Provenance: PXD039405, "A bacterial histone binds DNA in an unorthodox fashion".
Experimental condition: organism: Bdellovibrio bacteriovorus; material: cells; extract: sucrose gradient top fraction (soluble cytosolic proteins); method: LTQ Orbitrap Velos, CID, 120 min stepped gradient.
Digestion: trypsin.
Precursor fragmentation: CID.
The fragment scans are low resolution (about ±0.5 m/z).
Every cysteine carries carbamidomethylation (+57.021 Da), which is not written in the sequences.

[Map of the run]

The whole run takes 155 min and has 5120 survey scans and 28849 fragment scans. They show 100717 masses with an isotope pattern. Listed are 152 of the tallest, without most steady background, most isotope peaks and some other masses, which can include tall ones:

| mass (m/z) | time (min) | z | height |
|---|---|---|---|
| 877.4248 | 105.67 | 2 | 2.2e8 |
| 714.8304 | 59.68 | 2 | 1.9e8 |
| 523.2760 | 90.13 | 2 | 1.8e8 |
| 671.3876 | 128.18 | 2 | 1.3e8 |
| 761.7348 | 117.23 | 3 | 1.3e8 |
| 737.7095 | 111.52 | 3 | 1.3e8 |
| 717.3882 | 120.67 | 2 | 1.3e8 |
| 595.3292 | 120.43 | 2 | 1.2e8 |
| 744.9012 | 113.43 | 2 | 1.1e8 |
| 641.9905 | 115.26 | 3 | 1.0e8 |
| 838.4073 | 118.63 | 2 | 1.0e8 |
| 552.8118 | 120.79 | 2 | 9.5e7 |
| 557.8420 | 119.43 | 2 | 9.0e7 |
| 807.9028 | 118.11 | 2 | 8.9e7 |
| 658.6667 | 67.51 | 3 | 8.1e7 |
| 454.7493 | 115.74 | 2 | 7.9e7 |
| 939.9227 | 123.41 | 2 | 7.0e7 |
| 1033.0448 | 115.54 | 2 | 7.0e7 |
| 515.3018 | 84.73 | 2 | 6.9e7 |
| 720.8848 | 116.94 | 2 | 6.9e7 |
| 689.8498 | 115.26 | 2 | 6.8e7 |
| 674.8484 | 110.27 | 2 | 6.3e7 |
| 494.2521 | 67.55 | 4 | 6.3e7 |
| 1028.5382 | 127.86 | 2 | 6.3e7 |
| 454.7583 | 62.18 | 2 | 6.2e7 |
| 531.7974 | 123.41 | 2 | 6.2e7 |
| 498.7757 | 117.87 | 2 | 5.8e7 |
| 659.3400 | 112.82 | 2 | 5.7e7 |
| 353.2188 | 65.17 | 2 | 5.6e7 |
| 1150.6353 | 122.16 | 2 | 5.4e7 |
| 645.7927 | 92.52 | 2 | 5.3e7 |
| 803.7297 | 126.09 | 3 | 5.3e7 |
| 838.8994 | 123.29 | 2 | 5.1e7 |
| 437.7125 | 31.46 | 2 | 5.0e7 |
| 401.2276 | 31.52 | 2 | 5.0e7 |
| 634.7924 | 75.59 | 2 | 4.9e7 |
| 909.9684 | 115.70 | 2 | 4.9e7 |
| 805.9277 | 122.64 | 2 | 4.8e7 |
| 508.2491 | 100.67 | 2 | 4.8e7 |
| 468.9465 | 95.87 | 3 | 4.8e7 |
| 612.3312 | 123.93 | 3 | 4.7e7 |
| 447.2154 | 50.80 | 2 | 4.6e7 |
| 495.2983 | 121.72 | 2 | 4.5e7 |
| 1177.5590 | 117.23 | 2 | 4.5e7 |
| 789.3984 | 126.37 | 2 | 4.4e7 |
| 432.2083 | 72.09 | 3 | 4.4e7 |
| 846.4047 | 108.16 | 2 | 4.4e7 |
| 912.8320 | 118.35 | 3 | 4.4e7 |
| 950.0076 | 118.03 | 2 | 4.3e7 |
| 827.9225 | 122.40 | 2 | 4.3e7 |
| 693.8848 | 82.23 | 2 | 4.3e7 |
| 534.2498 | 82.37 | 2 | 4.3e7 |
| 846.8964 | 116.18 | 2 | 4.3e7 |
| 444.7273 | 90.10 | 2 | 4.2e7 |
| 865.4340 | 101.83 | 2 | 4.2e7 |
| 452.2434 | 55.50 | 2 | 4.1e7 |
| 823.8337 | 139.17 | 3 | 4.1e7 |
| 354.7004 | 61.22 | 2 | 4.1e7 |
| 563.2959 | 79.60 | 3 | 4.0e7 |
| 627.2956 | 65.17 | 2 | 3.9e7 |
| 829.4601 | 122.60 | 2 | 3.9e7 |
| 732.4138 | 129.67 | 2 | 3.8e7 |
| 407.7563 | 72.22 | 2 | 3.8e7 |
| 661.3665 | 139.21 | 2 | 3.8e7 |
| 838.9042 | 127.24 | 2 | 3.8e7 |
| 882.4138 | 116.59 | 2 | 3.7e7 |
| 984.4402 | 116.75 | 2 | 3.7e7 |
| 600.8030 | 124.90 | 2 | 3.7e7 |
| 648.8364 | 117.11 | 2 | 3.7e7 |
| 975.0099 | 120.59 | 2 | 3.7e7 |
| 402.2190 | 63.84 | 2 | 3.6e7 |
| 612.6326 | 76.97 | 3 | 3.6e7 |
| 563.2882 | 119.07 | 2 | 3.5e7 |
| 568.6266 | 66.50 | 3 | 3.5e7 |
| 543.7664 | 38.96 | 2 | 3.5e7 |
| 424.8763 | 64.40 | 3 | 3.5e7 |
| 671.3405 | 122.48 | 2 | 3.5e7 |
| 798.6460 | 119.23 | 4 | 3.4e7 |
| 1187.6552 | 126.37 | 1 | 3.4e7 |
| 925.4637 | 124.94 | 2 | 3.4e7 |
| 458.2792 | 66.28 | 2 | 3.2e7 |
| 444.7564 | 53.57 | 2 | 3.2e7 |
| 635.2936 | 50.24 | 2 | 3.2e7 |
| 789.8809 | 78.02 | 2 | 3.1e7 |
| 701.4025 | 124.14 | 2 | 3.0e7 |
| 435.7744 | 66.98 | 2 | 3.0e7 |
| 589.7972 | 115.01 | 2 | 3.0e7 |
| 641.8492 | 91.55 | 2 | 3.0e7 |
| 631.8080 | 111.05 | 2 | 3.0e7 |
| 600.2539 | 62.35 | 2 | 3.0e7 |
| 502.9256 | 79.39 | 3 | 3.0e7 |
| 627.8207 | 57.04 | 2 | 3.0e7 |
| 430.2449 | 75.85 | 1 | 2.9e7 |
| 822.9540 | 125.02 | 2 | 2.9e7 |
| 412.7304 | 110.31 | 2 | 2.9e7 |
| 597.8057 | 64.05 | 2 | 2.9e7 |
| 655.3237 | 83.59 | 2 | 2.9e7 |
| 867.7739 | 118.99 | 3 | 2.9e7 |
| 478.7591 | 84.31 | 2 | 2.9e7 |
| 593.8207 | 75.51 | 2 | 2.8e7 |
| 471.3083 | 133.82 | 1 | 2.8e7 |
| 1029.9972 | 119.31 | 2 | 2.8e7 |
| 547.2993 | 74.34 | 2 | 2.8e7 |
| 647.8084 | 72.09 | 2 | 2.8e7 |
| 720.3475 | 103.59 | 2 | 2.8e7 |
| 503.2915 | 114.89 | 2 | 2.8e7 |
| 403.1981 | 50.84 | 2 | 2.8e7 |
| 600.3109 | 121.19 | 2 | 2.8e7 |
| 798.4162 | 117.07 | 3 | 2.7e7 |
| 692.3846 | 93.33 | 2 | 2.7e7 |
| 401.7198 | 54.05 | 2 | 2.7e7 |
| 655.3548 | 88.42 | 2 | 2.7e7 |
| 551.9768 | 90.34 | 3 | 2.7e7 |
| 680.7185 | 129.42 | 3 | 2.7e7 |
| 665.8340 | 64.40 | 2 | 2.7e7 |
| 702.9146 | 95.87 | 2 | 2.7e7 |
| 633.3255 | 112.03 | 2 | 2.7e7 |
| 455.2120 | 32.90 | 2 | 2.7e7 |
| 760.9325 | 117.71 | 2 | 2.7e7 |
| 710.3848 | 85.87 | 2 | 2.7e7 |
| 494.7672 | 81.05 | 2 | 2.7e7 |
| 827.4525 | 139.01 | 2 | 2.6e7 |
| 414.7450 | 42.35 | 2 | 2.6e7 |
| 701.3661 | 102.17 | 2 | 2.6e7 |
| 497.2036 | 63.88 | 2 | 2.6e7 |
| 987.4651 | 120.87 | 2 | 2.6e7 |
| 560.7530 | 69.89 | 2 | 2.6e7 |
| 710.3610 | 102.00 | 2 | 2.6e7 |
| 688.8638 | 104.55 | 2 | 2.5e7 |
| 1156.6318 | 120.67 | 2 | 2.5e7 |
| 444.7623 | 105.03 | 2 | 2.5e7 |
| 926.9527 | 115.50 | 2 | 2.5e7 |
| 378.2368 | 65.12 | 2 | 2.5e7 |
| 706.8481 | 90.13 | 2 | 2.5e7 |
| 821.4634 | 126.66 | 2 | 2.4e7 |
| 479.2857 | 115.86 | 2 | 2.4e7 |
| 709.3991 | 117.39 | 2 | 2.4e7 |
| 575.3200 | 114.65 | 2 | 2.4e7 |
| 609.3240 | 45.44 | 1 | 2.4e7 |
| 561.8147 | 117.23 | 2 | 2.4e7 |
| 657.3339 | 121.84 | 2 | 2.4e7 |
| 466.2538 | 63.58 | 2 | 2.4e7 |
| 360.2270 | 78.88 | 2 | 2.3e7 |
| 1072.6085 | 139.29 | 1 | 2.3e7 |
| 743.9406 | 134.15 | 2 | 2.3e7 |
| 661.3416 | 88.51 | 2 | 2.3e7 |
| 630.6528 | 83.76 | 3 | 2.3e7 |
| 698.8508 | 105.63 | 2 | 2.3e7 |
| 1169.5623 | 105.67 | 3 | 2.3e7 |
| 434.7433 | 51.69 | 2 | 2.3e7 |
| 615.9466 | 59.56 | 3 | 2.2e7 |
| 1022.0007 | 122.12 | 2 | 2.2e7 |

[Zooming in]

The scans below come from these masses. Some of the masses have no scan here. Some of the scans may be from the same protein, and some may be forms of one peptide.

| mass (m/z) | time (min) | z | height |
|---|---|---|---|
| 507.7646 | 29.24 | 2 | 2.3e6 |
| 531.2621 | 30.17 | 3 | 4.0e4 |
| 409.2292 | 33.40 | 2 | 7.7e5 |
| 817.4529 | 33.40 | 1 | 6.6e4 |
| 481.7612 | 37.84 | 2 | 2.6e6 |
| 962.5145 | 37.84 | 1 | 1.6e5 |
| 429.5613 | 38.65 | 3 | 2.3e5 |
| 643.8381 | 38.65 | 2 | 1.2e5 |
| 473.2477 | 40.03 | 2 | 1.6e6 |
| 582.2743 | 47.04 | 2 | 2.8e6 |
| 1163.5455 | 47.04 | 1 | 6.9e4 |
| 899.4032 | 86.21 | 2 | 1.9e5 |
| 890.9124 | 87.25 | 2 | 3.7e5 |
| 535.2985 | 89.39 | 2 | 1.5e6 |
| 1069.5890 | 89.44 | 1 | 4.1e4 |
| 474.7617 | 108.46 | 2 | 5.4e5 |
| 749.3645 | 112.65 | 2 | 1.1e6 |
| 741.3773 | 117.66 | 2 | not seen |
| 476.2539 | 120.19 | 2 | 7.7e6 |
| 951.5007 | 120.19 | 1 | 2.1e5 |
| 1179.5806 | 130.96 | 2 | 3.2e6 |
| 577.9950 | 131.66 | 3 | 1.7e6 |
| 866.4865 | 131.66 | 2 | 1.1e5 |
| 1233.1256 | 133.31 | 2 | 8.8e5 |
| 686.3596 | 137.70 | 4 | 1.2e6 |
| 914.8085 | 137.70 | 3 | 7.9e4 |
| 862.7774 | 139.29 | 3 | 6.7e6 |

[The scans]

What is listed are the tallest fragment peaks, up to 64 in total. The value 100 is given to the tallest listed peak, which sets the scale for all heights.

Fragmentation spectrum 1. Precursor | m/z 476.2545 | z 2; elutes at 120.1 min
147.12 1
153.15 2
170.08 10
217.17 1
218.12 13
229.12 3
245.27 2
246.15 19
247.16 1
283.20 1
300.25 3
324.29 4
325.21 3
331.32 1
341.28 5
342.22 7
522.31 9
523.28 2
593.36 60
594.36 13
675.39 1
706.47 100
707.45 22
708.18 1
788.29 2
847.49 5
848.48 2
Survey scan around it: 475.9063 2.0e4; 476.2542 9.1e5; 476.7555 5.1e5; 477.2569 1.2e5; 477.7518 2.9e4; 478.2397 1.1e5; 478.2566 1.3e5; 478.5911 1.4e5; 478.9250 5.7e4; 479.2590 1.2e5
Annotation: y1 +K 147.12 | y4 +DFL 522.31 | y5 +A 593.36 | y6 +L 706.47 | b2 +NM 246.15 | b2-NH3 229.12 | b3-H2O 341.28 | b3-NH3 342.22 | a2 218.12 | y4 M+1 523.28 | y5 M+1 594.36 | y6 M+1 707.45
Putative peptide: NMLADFLK (99%)

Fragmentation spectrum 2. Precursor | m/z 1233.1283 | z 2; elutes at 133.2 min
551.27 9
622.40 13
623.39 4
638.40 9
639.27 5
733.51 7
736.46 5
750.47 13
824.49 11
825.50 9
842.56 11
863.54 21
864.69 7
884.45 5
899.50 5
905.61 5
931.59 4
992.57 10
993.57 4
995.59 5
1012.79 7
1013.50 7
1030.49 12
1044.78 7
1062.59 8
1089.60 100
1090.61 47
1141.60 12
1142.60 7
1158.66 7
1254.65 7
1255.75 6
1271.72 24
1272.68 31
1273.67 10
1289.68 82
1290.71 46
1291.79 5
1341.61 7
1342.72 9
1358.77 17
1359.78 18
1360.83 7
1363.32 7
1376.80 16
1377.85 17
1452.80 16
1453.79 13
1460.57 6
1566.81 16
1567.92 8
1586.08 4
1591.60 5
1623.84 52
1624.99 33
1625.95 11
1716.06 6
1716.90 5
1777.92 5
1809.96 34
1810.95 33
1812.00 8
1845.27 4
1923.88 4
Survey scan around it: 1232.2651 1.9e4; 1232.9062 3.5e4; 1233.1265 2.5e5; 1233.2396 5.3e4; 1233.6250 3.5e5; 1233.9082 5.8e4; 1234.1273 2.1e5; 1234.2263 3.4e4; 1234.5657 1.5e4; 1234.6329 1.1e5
Annotation: y4 551.27 | y5 +A 622.40 | y6 +Q 750.47 | y7 +L 863.54 | y8 +E 992.57 | y9 +P 1089.60 | y12 +YIS 1452.80 | y13 +N 1566.81 | y14 +G 1623.84 | y15 +W 1809.96 | y15²⁺ 905.61 | b7 842.56 | b8 +G 899.50 | b9 +N 1013.50 | b12 +YIS 1376.80 | b15 +PEL 1716.06 | y6-NH3 733.51 | b6-H2O 638.40 | b7-H2O 824.49 | b9-H2O 995.59 | b12-H2O 1358.77 | b12-NH3 1359.78 | b11-H2O or y11-H2O 1271.72 | b11-NH3 or y11-NH3 1272.68 | y11 or b11 1289.68 | y5 M+1 623.39 | y7 M+1 864.69 | y8 M+1 993.57 | y9 M+1 1090.61 | b12-NH3 M+1 1360.83 | b12 M+1 1377.85 | y12 M+1 1453.79 | y13 M+1 1567.92 | y14 M+1 1624.99 | b15 M+1 1716.90 | y15 M+1 1810.95
Putative peptide: EVNLSIWGNYISPELQAQFEK (99%)

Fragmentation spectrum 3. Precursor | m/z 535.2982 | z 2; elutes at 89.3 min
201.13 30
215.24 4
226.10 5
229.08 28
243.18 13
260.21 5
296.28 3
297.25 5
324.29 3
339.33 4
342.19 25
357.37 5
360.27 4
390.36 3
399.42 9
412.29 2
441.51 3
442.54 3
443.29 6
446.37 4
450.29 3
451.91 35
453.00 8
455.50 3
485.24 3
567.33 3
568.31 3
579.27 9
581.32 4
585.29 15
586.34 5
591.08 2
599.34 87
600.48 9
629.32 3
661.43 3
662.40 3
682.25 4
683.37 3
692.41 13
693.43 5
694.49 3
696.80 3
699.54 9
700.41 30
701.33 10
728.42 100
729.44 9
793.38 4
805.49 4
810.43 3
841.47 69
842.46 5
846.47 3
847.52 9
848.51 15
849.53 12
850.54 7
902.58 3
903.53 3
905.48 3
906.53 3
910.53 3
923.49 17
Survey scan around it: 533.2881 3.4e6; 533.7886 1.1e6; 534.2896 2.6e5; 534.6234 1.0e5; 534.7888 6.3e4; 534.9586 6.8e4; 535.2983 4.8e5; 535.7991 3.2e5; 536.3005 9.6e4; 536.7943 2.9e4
Annotation: y2 +LK 260.21 | y4 +PQ 485.24 | y5 +N 599.34 | y6 +E 728.42 | y7 +L 841.47 | b2 +DL 229.08 | b3 +L 342.19 | b5 +EN 585.29 | b6 +P 682.25 | b7 +Q 810.43 | b8 +L 923.49 | y5-H2O 581.32 | b5-H2O 567.33 | b5-NH3 568.31 | b7-NH3 793.38 | b8-H2O 905.48 | a2 201.13 | a4 443.29 | y2-NH3 or y4²⁺ 243.18 | b5 M+1 586.34 | y5 M+1 600.48 | b6 M+1 683.37 | y6 M+1 729.44 | y7 M+1 842.46
Putative peptide: DLLENPQLK (99%)

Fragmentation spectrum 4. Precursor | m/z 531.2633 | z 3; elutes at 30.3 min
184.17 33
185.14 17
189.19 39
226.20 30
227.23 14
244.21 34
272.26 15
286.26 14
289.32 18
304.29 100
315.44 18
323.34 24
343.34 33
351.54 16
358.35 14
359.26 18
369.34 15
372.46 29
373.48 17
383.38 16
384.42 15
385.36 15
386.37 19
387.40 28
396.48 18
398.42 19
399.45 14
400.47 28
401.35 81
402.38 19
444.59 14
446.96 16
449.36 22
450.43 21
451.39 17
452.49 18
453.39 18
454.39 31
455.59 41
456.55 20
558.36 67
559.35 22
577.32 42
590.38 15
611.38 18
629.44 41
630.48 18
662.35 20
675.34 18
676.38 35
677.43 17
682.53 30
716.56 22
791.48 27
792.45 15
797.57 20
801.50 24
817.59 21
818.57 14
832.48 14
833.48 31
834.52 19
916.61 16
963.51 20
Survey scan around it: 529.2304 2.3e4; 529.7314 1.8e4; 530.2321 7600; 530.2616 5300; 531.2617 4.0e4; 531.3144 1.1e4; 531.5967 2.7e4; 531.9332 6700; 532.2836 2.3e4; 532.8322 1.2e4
Annotation: no assignments
Putative peptide: no reliable match

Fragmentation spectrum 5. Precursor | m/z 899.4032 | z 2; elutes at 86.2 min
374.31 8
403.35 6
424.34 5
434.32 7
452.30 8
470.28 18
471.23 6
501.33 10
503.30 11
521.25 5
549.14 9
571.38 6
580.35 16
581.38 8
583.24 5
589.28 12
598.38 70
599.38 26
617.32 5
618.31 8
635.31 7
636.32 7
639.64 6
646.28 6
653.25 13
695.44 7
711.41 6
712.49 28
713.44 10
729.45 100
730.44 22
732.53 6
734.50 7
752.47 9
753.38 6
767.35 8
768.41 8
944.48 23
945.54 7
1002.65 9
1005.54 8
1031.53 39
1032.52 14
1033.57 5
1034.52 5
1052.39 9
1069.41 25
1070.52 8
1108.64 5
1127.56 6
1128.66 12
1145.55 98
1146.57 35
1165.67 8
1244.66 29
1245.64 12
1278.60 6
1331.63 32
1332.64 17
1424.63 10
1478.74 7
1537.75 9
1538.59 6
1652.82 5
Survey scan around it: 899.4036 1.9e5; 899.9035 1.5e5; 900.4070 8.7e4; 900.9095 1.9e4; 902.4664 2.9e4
Annotation: y3 +INK 374.31 | y4 +E 503.30 | y6 +PE 729.45 | y8 +TN 944.48 | y9 +S 1031.53 | y10 +N 1145.55 | y11 +V 1244.66 | y12 +S 1331.63 | y13 +F 1478.74 | b6 653.25 | b7 +N 767.35 | b10 +STN 1069.41 | b13 +PEE 1424.63 | b14 +I 1537.75 | y6-H2O 711.41 | y10-H2O 1127.56 | b6-H2O 635.31 | b10-NH3 1052.39 | b12-NH3 1278.60 | y6 M+1 730.44 | y8 M+1 945.54 | y9 M+1 1032.52 | b10 M+1 1070.52 | y10 M+1 1146.57 | y11 M+1 1245.64 | y12 M+1 1332.64 | b14 M+1 1538.59
Putative peptide: M(+15.99)N(+0.98)GFSVNSTNPEEINK (98%)

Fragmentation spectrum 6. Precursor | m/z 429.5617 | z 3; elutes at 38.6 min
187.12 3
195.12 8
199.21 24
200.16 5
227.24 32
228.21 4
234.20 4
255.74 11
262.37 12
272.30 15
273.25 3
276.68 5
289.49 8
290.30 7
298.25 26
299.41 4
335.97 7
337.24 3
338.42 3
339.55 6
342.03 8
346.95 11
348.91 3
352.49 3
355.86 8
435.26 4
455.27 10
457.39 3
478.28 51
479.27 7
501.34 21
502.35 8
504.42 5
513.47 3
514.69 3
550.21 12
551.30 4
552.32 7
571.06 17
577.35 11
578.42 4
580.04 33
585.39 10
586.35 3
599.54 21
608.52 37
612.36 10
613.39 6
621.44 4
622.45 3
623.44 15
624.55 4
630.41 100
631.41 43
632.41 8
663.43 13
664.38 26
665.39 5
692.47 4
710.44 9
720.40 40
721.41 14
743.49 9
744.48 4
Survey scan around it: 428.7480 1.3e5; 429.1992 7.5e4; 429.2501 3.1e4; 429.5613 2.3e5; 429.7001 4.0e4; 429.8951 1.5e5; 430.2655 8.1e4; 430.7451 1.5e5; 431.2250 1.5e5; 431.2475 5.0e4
Annotation: y4 478.28 | y5 +V 577.35 | y6 +S 664.38 | y11²⁺ 580.04 | y12²⁺ +G 608.52 | b5 455.27 | b6 +P 552.32 | b6²⁺ 276.68 | b7 +A 623.44 | b8 +S 710.44 | b8²⁺ 355.86 | b11²⁺ +VSE 513.47 | y12-H2O²⁺ 599.54 | b8-H2O 692.47 | b8-H2O²⁺ 346.95 | b12²⁺ or y11-H2O²⁺ 571.06 | y4 M+1 479.27 | y5 M+1 578.42 | b7 M+1 624.55 | y6 M+1 665.39
Putative peptide: AGGRLPASVSEDK (99%)

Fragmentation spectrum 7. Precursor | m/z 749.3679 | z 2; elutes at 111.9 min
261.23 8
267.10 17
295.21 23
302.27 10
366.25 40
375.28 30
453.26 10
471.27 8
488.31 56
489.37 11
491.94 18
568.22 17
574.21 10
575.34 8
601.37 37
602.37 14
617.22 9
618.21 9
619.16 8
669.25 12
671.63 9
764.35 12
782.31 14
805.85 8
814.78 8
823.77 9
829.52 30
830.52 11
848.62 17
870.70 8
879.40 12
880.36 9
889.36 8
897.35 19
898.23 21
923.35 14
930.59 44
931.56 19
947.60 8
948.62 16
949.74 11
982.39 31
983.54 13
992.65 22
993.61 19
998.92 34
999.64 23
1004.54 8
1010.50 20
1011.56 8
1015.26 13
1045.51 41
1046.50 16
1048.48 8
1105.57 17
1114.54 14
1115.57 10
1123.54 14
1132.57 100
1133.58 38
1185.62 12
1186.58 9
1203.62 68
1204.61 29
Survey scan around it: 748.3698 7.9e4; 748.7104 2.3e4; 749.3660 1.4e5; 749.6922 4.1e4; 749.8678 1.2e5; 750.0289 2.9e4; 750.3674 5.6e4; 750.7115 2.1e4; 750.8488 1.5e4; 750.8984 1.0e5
Annotation: y2 +NK 261.23 | y3 +N 375.28 | y4 +L 488.31 | y5 +I 601.37 | y7 +ID 829.52 | y8 +T 930.59 | y9 +D 1045.51 | y10 +S 1132.57 | y11 +A 1203.62 | b2 +M(+15.99)F 295.21 | b3 +A 366.25 | b4 +S 453.26 | b5 +D 568.22 | b6 +T 669.25 | b7 +I 782.31 | b8 +D 897.35 | b9 +I 1010.50 | b10 +L 1123.54 | y4-NH3 471.27 | y11-H2O 1185.62 | b7-H2O 764.35 | b8-H2O 879.40 | b10-H2O 1105.57 | a2 267.10 | y4 M+1 489.37 | y7 M+1 830.52 | y8 M+1 931.56 | b9 M+1 1011.56 | y9 M+1 1046.50 | y10 M+1 1133.58 | y11 M+1 1204.61
Putative peptide: M(+15.99)FASDTIDILNNK (99%)

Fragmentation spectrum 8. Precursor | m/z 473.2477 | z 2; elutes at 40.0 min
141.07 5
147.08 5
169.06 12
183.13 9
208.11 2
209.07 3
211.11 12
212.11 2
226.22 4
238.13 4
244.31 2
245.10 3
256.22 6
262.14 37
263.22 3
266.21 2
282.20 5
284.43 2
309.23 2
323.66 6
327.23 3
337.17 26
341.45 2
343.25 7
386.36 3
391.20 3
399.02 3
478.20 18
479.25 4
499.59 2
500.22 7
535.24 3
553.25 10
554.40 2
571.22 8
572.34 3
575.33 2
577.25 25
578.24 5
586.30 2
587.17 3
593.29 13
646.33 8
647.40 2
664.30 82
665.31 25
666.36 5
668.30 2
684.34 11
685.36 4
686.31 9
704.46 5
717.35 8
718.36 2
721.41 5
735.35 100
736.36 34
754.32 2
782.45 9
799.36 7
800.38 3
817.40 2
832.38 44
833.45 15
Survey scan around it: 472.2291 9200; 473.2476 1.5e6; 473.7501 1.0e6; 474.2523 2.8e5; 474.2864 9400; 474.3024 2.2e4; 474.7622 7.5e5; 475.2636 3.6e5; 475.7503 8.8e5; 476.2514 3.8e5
Compared with scan 6, the neutral mass is about 341.18 Da lighter. Recurring here: scan 6's y4, y5 and y6. Moved by the same mass: scan 6's b6 to 211.11 (b2 here), b7 to 282.20 (b3 here).
Annotation: y1 +K 147.08 | y2 +D 262.14 | y3 +E 391.20 | y4 +S 478.20 | y5 +V 577.25 | y6 +S 664.30 | y7 +A 735.35 | y8 +P 832.38 | b2 +LP 211.11 | b3 +A 282.20 | b7 684.34 | b8 +D 799.36 | y2-NH3 245.10 | y6-H2O 646.33 | y7-H2O 717.35 | a2 183.13 | y4 M+1 479.25 | y5 M+1 578.24 | y6-H2O M+1 647.40 | y6 M+1 665.31 | b7 M+1 685.36 | y7 M+1 736.36 | b8 M+1 800.38 | y8 M+1 833.45
Putative peptide: LPASVSEDK (99%)

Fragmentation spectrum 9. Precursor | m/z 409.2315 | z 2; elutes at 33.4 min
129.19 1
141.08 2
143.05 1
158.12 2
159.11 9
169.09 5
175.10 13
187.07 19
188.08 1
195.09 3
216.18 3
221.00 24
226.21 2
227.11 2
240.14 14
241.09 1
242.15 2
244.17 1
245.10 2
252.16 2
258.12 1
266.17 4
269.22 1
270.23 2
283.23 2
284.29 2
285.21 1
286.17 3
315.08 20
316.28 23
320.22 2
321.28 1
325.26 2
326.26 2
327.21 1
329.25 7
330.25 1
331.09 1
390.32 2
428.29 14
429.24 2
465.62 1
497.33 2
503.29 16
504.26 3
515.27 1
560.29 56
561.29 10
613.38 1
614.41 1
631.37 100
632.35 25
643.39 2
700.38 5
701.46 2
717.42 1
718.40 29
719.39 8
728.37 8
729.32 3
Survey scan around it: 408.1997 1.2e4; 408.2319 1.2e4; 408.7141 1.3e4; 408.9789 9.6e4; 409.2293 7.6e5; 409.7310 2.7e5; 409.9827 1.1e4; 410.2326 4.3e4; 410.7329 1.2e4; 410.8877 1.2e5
Annotation: y1 +R 175.10 | y4 +LSQ 503.29 | y4²⁺ 252.16 | y5 +G 560.29 | y6 +A 631.37 | y6²⁺ 316.28 | y7 +S 718.40 | b2 +VS 187.07 | b4 +AG 315.08 | b5 +L 428.29 | y1-NH3 158.12 | y2-NH3 286.17 | y7-H2O 700.38 | b2-H2O 169.09 | b3-H2O 240.14 | a2 159.11 | b5 M+1 429.24 | y4 M+1 504.26 | y5 M+1 561.29 | y6 M+1 632.35 | y7-H2O M+1 701.46 | y7 M+1 719.39
Putative peptide: VSAGLSQR (99%)

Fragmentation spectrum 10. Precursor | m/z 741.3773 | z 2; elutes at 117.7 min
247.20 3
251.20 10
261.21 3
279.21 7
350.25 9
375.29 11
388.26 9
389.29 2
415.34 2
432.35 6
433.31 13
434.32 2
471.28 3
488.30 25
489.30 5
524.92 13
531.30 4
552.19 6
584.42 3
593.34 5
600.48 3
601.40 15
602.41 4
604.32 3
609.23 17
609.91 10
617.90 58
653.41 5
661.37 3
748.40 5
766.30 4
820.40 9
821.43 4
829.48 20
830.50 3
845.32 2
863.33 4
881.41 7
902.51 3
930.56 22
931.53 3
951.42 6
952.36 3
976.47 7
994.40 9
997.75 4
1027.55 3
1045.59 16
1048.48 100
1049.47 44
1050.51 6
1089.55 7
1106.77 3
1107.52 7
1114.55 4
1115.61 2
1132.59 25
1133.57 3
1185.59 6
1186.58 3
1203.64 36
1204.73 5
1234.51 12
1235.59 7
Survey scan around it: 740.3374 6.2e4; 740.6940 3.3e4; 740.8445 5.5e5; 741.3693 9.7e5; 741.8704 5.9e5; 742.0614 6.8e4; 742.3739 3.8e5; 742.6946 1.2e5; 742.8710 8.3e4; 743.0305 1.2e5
Against scan 7, the neutral mass is about 15.98 Da lighter. Shared peaks include that scan's y3, y4, y5, y7, y8, y9, y10 and y11. Shifted by that mass: that scan's b2 to 279.21, b3 to 350.25, b5 to 552.19, b6 to 653.41, b7 to 766.30.
Annotation: y3 +NNK 375.29 | y4 +L 488.30 | y5 +I 601.40 | y7 +ID 829.48 | y7²⁺ 415.34 | y8 +T 930.56 | y9 +D 1045.59 | y10 +S 1132.59 | y11 +A 1203.64 | b2 +MF 279.21 | b3 +A 350.25 | b5 +SD 552.19 | b6 +T 653.41 | b7 +I 766.30 | b8 +D 881.41 | b9 +I 994.40 | b10 +L 1107.52 | y4-NH3 471.28 | y5-NH3 584.42 | y9-H2O 1027.55 | y10-H2O 1114.55 | y11-H2O 1185.59 | b7-H2O 748.40 | b8-H2O 863.33 | b9-H2O 976.47 | b10-H2O 1089.55 | a2 251.20 | y4 M+1 489.30 | y7 M+1 830.50 | y8 M+1 931.53 | y10 M+1 1133.57 | y11 M+1 1204.73
Putative peptide: MFASDTIDILNNK (90%)

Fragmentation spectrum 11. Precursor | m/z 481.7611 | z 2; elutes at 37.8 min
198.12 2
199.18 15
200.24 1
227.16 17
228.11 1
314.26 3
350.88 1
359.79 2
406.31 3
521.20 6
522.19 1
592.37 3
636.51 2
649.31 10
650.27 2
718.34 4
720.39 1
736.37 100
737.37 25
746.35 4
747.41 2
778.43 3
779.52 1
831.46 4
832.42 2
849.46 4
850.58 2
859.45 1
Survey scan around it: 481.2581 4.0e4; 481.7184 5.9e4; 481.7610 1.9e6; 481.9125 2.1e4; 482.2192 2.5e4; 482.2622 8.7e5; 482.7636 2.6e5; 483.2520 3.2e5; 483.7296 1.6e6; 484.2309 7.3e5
Annotation: y4 406.31 | y5 +D 521.20 | y6 +A 592.37 | y7 +G 649.31 | y8 +S 736.37 | y9 +L 849.46 | b2 +IL 227.16 | b3 +S 314.26 | y8-H2O 718.34 | y8-H2O²⁺ 359.79 | y9-H2O 831.46 | a2 199.18 | y5 M+1 522.19 | y7 M+1 650.27 | y8 M+1 737.37 | y9 M+1 850.58
Putative peptide: ILSGADTTGK (99%)

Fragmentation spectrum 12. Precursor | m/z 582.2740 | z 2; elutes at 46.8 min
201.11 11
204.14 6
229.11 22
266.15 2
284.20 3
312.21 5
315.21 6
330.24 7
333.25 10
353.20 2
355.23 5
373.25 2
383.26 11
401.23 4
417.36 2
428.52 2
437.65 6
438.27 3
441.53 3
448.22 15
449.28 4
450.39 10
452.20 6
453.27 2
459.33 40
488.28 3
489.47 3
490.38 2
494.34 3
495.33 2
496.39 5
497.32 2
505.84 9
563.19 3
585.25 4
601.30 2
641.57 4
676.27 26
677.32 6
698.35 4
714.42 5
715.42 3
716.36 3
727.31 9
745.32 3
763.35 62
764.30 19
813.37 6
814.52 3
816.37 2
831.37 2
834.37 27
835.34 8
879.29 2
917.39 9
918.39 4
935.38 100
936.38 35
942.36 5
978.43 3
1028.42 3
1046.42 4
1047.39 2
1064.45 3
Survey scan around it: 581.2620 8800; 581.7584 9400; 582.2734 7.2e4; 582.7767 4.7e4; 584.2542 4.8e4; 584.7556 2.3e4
Annotation: y2 +GK 204.14 | y3 +E 333.25 | y4 +D 448.22 | y5 +D 563.19 | y6 +L 676.27 | y7 +S 763.35 | y8 +A 834.37 | y9 +T 935.38 | y10 +E 1064.45 | b2 +VE 229.11 | b3 +T 330.24 | b4 +A 401.23 | b5 +S 488.28 | b6 +L 601.30 | b7 +D 716.36 | b8 +D 831.37 | y3-H2O 315.21 | y7-H2O 745.32 | y8-H2O 816.37 | y9-H2O 917.39 | y9-H2O²⁺ 459.33 | y10-H2O 1046.42 | b3-H2O 312.21 | b4-H2O 383.26 | b7-H2O 698.35 | b8-H2O 813.37 | b9-H2O 942.36 | a2 201.11 | a4 373.25 | y4 M+1 449.28 | y6 M+1 677.32 | y7 M+1 764.30 | b8-H2O M+1 814.52 | y8 M+1 835.34 | y9 M+1 936.38
Putative peptide: VETASLDDEGK (99%)

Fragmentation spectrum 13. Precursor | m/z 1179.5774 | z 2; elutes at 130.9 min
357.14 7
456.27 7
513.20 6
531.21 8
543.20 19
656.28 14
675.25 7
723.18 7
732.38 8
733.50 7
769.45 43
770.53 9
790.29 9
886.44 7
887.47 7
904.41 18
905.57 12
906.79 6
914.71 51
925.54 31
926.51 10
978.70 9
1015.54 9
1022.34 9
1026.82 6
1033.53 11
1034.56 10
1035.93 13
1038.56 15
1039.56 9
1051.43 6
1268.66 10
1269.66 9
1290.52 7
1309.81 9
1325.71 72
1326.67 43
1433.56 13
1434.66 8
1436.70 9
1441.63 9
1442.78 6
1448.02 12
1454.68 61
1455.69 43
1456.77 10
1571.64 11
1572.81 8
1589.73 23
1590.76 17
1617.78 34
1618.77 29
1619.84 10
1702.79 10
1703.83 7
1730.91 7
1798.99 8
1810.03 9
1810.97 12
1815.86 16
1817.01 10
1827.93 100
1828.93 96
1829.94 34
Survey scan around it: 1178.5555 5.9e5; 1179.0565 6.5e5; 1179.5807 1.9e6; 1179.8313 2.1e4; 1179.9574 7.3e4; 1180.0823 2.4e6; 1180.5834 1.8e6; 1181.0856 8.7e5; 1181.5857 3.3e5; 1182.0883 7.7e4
Annotation: y3 +SHN 357.14 | y4 +V 456.27 | y5 +S 543.20 | y6 +L 656.28 | y7 +L 769.45 | y9 +GV 925.54 | y10 +L 1038.56 | y12 +DD 1268.66 | y13 +G 1325.71 | y14 +E 1454.68 | y15 +Y 1617.78 | y16 +L 1730.91 | y17 +P 1827.93 | y17²⁺ 914.71 | y18²⁺ +Q 978.70 | y19²⁺ +S 1022.34 | b5 531.21 | b8 +PLY 904.41 | b9 +E 1033.53 | b13 1433.56 | b15 +GV 1589.73 | b16 +L 1702.79 | b17 +L 1815.86 | y14-H2O 1436.70 | b5-H2O 513.20 | b8-H2O 886.44 | b8-NH3 887.47 | b9-H2O 1015.54 | b15-H2O 1571.64 | b17-NH3 1798.99 | y7 M+1 770.53 | b8 M+1 905.57 | y9 M+1 926.51 | y10 M+1 1039.56 | y12 M+1 1269.66 | y13 M+1 1326.67 | b13 M+1 1434.66 | y14 M+1 1455.69 | b15-H2O M+1 1572.81 | b15 M+1 1590.76 | y15 M+1 1618.77 | b16 M+1 1703.83 | b17 M+1 1817.01 | y17 M+1 1828.93
Putative peptide: SLDSQPLYEGDDLGVLLSVSHN (99%)

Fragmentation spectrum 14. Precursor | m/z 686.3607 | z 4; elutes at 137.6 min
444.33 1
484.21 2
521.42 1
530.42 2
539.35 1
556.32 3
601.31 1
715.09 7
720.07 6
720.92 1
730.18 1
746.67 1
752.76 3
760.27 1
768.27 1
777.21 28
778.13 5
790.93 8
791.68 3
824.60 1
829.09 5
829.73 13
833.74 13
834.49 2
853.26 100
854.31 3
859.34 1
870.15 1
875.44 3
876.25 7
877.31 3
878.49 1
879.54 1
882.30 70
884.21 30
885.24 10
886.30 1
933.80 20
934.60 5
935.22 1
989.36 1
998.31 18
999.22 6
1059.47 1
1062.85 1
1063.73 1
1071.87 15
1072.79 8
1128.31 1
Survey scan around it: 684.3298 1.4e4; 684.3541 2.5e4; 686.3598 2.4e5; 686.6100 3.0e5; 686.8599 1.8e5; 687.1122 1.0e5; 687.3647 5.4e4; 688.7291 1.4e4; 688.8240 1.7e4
Annotation: y12²⁺ 720.07 | y13²⁺ +N 777.21 | y14²⁺ +L 833.74 | y15²⁺ +T 884.21 | y16²⁺ +V 933.80 | y17²⁺ +E 998.31 | y18²⁺ +F 1071.87 | y20³⁺ +DL 790.93 | y22³⁺ +AD 853.26
Putative peptide: VSADDLFEVTLNATIHEVTQDLRR (99%)

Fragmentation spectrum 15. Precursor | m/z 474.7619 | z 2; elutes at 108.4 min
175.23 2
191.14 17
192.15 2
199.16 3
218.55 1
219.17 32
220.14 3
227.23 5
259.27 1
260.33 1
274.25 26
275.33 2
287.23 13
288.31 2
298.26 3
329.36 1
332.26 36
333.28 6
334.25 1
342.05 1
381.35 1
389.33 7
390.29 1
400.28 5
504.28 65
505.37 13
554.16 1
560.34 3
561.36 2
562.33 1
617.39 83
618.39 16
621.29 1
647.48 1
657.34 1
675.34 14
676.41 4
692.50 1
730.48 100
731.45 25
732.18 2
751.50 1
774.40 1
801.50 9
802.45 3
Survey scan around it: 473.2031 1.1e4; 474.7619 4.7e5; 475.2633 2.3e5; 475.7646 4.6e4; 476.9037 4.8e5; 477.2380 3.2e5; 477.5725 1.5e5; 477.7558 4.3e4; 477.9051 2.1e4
Annotation: y2 +VR 274.25 | y3 +D 389.33 | y4 +D 504.28 | y5 +L 617.39 | y6 +L 730.48 | y7 +A 801.50 | b2 +FA 219.17 | b3 +L 332.26 | b5 +LD 560.34 | b6 +D 675.34 | a2 191.14 | y3 M+1 390.29 | y4 M+1 505.37 | y5 M+1 618.39 | b6 M+1 676.41 | y6 M+1 731.45 | y7 M+1 802.45
Putative peptide: FALLDDVR (99%)

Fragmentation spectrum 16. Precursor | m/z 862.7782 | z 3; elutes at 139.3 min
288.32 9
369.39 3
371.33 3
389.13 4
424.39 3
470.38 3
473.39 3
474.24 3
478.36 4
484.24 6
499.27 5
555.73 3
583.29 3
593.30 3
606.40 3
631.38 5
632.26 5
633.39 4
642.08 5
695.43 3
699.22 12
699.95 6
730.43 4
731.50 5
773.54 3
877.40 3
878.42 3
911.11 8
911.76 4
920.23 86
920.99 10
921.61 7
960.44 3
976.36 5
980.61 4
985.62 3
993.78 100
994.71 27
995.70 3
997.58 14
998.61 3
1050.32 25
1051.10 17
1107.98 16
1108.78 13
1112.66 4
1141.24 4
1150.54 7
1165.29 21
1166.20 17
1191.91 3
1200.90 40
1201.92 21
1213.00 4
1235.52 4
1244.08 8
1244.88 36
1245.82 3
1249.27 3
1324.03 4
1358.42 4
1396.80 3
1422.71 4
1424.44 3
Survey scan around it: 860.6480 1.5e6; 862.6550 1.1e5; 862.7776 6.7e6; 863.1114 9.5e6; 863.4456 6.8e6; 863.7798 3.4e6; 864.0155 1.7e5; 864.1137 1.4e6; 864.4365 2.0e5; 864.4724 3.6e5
Compared with scan 14, this peptide measures about 156.10 Da lighter. Moved by the same mass, divided by the ion's charge: that scan's y12²⁺ to 642.08 (y11²⁺ here), y13²⁺ to 699.22 (y12²⁺ here), y17²⁺ to 920.23 (y16²⁺ here), y18²⁺ to 993.78 (y17²⁺ here).
Annotation: y2 +LR 288.32 | y5 +TQD 632.26 | y6 +V 731.50 | y8 +HE 997.58 | y10²⁺ +TI 606.40 | y11²⁺ +A 642.08 | y12 +N 1396.80 | y12²⁺ 699.22 | y16²⁺ 920.23 | y17²⁺ +F 993.78 | y18²⁺ +L 1050.32 | y19²⁺ +D 1107.98 | y20²⁺ +D 1165.29 | y21²⁺ +A 1200.90 | y22²⁺ +S 1244.08 | b8 877.40 | y8-NH3 980.61 | b6-H2O 583.29 | y8 M+1 998.61
Putative peptide: VSADDLFEVTLNATIHEVTQDLR (99%)

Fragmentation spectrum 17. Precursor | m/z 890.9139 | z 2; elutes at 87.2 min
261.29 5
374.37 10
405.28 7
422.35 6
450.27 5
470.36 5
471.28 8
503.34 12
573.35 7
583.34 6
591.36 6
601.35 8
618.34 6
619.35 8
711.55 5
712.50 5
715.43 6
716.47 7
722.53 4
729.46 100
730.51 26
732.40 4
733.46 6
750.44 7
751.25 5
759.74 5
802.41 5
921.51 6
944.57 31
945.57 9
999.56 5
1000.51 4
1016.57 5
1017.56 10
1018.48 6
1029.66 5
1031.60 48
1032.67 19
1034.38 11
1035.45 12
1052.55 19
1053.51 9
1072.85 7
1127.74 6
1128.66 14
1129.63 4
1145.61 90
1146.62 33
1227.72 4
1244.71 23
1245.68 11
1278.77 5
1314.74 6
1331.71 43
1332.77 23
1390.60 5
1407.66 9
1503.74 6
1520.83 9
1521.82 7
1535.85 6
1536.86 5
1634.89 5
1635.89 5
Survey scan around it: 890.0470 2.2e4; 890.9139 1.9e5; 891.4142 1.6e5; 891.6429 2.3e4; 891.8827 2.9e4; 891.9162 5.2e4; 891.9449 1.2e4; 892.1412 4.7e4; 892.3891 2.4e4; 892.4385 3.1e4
Against scan 5, this peptide measures about 16.98 Da lighter. Shared peaks include that scan's y3, y4, y6, y8, y9, y10, y11 and y12. Shifted by that mass: that scan's b7 to 750.44, b10 to 1052.55, b13 to 1407.66, b14 to 1520.83.
Annotation: y2 +NK 261.29 | y3 +I 374.37 | y4 +E 503.34 | y6 +PE 729.46 | y8 +TN 944.57 | y9 +S 1031.60 | y10 +N 1145.61 | y10²⁺ 573.35 | y11 +V 1244.71 | y12 +S 1331.71 | y14 +GF 1535.85 | b4 450.27 | b7 +SVN 750.44 | b10 +STN 1052.55 | b12 +PE 1278.77 | b13 +E 1407.66 | b14 +I 1520.83 | b15 +N 1634.89 | y6-H2O 711.55 | y6-NH3 712.50 | y10-H2O 1127.74 | y10-NH3 1128.66 | y11-NH3 1227.72 | y12-NH3 1314.74 | b6-H2O 618.34 | b6-NH3 619.35 | b7-H2O 732.40 | b7-NH3 733.46 | b9-NH3 921.51 | b10-H2O 1034.38 | b10-NH3 1035.45 | b13-NH3 1390.60 | b14-NH3 1503.74 | a4 422.35 | a7 722.53 | y6 M+1 730.51 | y8 M+1 945.57 | y9 M+1 1032.67 | b10 M+1 1053.51 | y10-NH3 M+1 1129.63 | y10 M+1 1146.62 | y11 M+1 1245.68 | y12 M+1 1332.77 | b14 M+1 1521.82 | y14 M+1 1536.86 | b15 M+1 1635.89
Putative peptide: MNGFSVNSTNPEEINK (99%)

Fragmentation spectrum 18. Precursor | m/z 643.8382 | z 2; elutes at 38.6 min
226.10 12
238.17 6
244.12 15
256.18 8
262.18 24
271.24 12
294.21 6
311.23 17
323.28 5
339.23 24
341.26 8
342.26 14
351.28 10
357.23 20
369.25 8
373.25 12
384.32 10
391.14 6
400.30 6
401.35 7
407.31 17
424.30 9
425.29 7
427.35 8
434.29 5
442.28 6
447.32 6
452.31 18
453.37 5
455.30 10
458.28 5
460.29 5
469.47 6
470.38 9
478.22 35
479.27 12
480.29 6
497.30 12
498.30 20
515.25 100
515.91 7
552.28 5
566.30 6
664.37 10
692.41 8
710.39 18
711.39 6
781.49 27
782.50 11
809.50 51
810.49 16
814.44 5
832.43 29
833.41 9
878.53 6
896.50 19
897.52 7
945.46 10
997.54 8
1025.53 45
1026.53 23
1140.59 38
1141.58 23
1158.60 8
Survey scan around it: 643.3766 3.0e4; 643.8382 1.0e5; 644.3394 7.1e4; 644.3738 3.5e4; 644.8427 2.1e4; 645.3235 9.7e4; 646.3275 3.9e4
The same neutral mass as scan 6, at another charge and at about the same time. The peaks in common include scan 6's b5, b6, b8, y4 and y6.
Annotation: y2 +DK 262.18 | y3 +E 391.14 | y4 +S 478.22 | y6 +SV 664.37 | y8 +PA 832.43 | y9 +L 945.46 | y11 +GR 1158.60 | b4 342.26 | b5 +L 455.30 | b6 +P 552.28 | b8 +AS 710.39 | b9 +V 809.50 | b10 +S 896.50 | b11 +E 1025.53 | b12 +D 1140.59 | y2-H2O 244.12 | y3-H2O 373.25 | y4-H2O 460.29 | y8-H2O 814.44 | b8-H2O 692.41 | b10-H2O 878.53 | a5 427.35 | a9 781.49 | a11 997.54 | y4 M+1 479.27 | b8 M+1 711.39 | b9 M+1 810.49 | y8 M+1 833.41 | b10 M+1 897.52 | b11 M+1 1026.53
Putative peptide: AGGRLPASVSEDK (99%)

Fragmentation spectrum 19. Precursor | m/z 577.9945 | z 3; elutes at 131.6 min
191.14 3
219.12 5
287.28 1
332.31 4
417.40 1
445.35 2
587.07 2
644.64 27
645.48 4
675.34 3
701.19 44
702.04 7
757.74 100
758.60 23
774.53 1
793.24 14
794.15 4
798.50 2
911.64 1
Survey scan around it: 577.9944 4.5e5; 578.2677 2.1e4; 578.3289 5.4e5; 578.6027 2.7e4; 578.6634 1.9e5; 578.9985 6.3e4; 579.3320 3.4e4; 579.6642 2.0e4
Against scan 15, the neutral mass is about 783.45 Da heavier. Recurring here: scan 15's b2, b3 and b6.
Annotation: y11²⁺ 587.07 | y12²⁺ +D 644.64 | y13²⁺ +L 701.19 | y14²⁺ +L 757.74 | y15²⁺ +A 793.24 | b2 +FA 219.12 | b3 +L 332.31 | b4 +L 445.35 | b6 +DD 675.34 | b7 +V 774.53 | a2 191.14
Putative peptide: FALLDDVRETLGAALK (99%)

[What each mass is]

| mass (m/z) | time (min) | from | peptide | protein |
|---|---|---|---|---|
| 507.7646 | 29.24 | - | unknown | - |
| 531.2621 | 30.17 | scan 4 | unknown | - |
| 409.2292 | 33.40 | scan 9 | VSAGLSQR | HTH cro/C1-type domain-containing protein (Q6MKA9) |
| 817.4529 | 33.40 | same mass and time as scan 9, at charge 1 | VSAGLSQR | HTH cro/C1-type domain-containing protein (Q6MKA9) |
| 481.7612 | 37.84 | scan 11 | ILSGADTTGK | Type II secretion system protein GspG C-terminal domain-containing protein (Q6MR74) |
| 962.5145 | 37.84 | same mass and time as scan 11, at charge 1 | ILSGADTTGK | Type II secretion system protein GspG C-terminal domain-containing protein (Q6MR74) |
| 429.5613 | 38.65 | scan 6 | AGGRLPASVSEDK | Type II secretion system protein GspG C-terminal domain-containing protein (Q6MR74) |
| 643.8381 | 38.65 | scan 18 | AGGRLPASVSEDK | Type II secretion system protein GspG C-terminal domain-containing protein (Q6MR74) |
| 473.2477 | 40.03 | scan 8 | LPASVSEDK | Type II secretion system protein GspG C-terminal domain-containing protein (Q6MR74) |
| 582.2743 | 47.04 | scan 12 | VETASLDDEGK | Type II secretion system protein GspG C-terminal domain-containing protein (Q6MR74) |
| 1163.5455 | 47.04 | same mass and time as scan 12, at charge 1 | VETASLDDEGK | Type II secretion system protein GspG C-terminal domain-containing protein (Q6MR74) |
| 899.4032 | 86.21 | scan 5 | M(+15.99)N(+0.98)GFSVNSTNPEEINK | potD |
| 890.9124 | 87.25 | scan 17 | MNGFSVNSTNPEEINK | potD |
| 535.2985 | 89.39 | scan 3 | DLLENPQLK | potD |
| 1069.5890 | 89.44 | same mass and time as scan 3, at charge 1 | DLLENPQLK | potD |
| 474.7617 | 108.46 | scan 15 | FALLDDVR | potD |
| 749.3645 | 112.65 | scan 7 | M(+15.99)FASDTIDILNNK | potD |
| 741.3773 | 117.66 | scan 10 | MFASDTIDILNNK | potD |
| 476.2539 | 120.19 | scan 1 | NMLADFLK | HTH cro/C1-type domain-containing protein (Q6MKA9) |
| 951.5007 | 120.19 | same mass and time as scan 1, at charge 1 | NMLADFLK | HTH cro/C1-type domain-containing protein (Q6MKA9) |
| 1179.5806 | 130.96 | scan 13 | SLDSQPLYEGDDLGVLLSVSHN | Type II secretion system protein GspG C-terminal domain-containing protein (Q6MR74) |
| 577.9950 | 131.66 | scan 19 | FALLDDVRETLGAALK | potD |
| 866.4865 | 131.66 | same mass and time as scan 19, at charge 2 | FALLDDVRETLGAALK | potD |
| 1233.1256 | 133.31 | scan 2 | EVNLSIWGNYISPELQAQFEK | potD |
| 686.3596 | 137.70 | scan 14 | VSADDLFEVTLNATIHEVTQDLRR | HTH cro/C1-type domain-containing protein (Q6MKA9) |
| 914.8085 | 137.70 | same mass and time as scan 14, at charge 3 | VSADDLFEVTLNATIHEVTQDLRR | HTH cro/C1-type domain-containing protein (Q6MKA9) |
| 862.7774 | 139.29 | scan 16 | VSADDLFEVTLNATIHEVTQDLR | HTH cro/C1-type domain-containing protein (Q6MKA9) |

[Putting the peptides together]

- Scans 1, 9, 14 and 16: 4 peptides of HTH cro/C1-type domain-containing protein (Bd2497, Q6MKA9). These scans cover residues 5-12, 16-23 and 61-84 of its 92 residues.
- Scans 2, 3, 5, 7, 10, 15, 17 and 19: 6 peptides of PotD protein (potD, Q6MN45). These scans cover residues 26-46, 149-157, 160-191 and 205-217 of its 344 residues.
- Scans 6, 8, 11, 12, 13 and 18: 5 peptides of Type II secretion system protein GspG C-terminal domain-containing protein (Bd0224, Q6MR74). These scans cover residues 95-107, 134-143 and 157-189 of its 189 residues.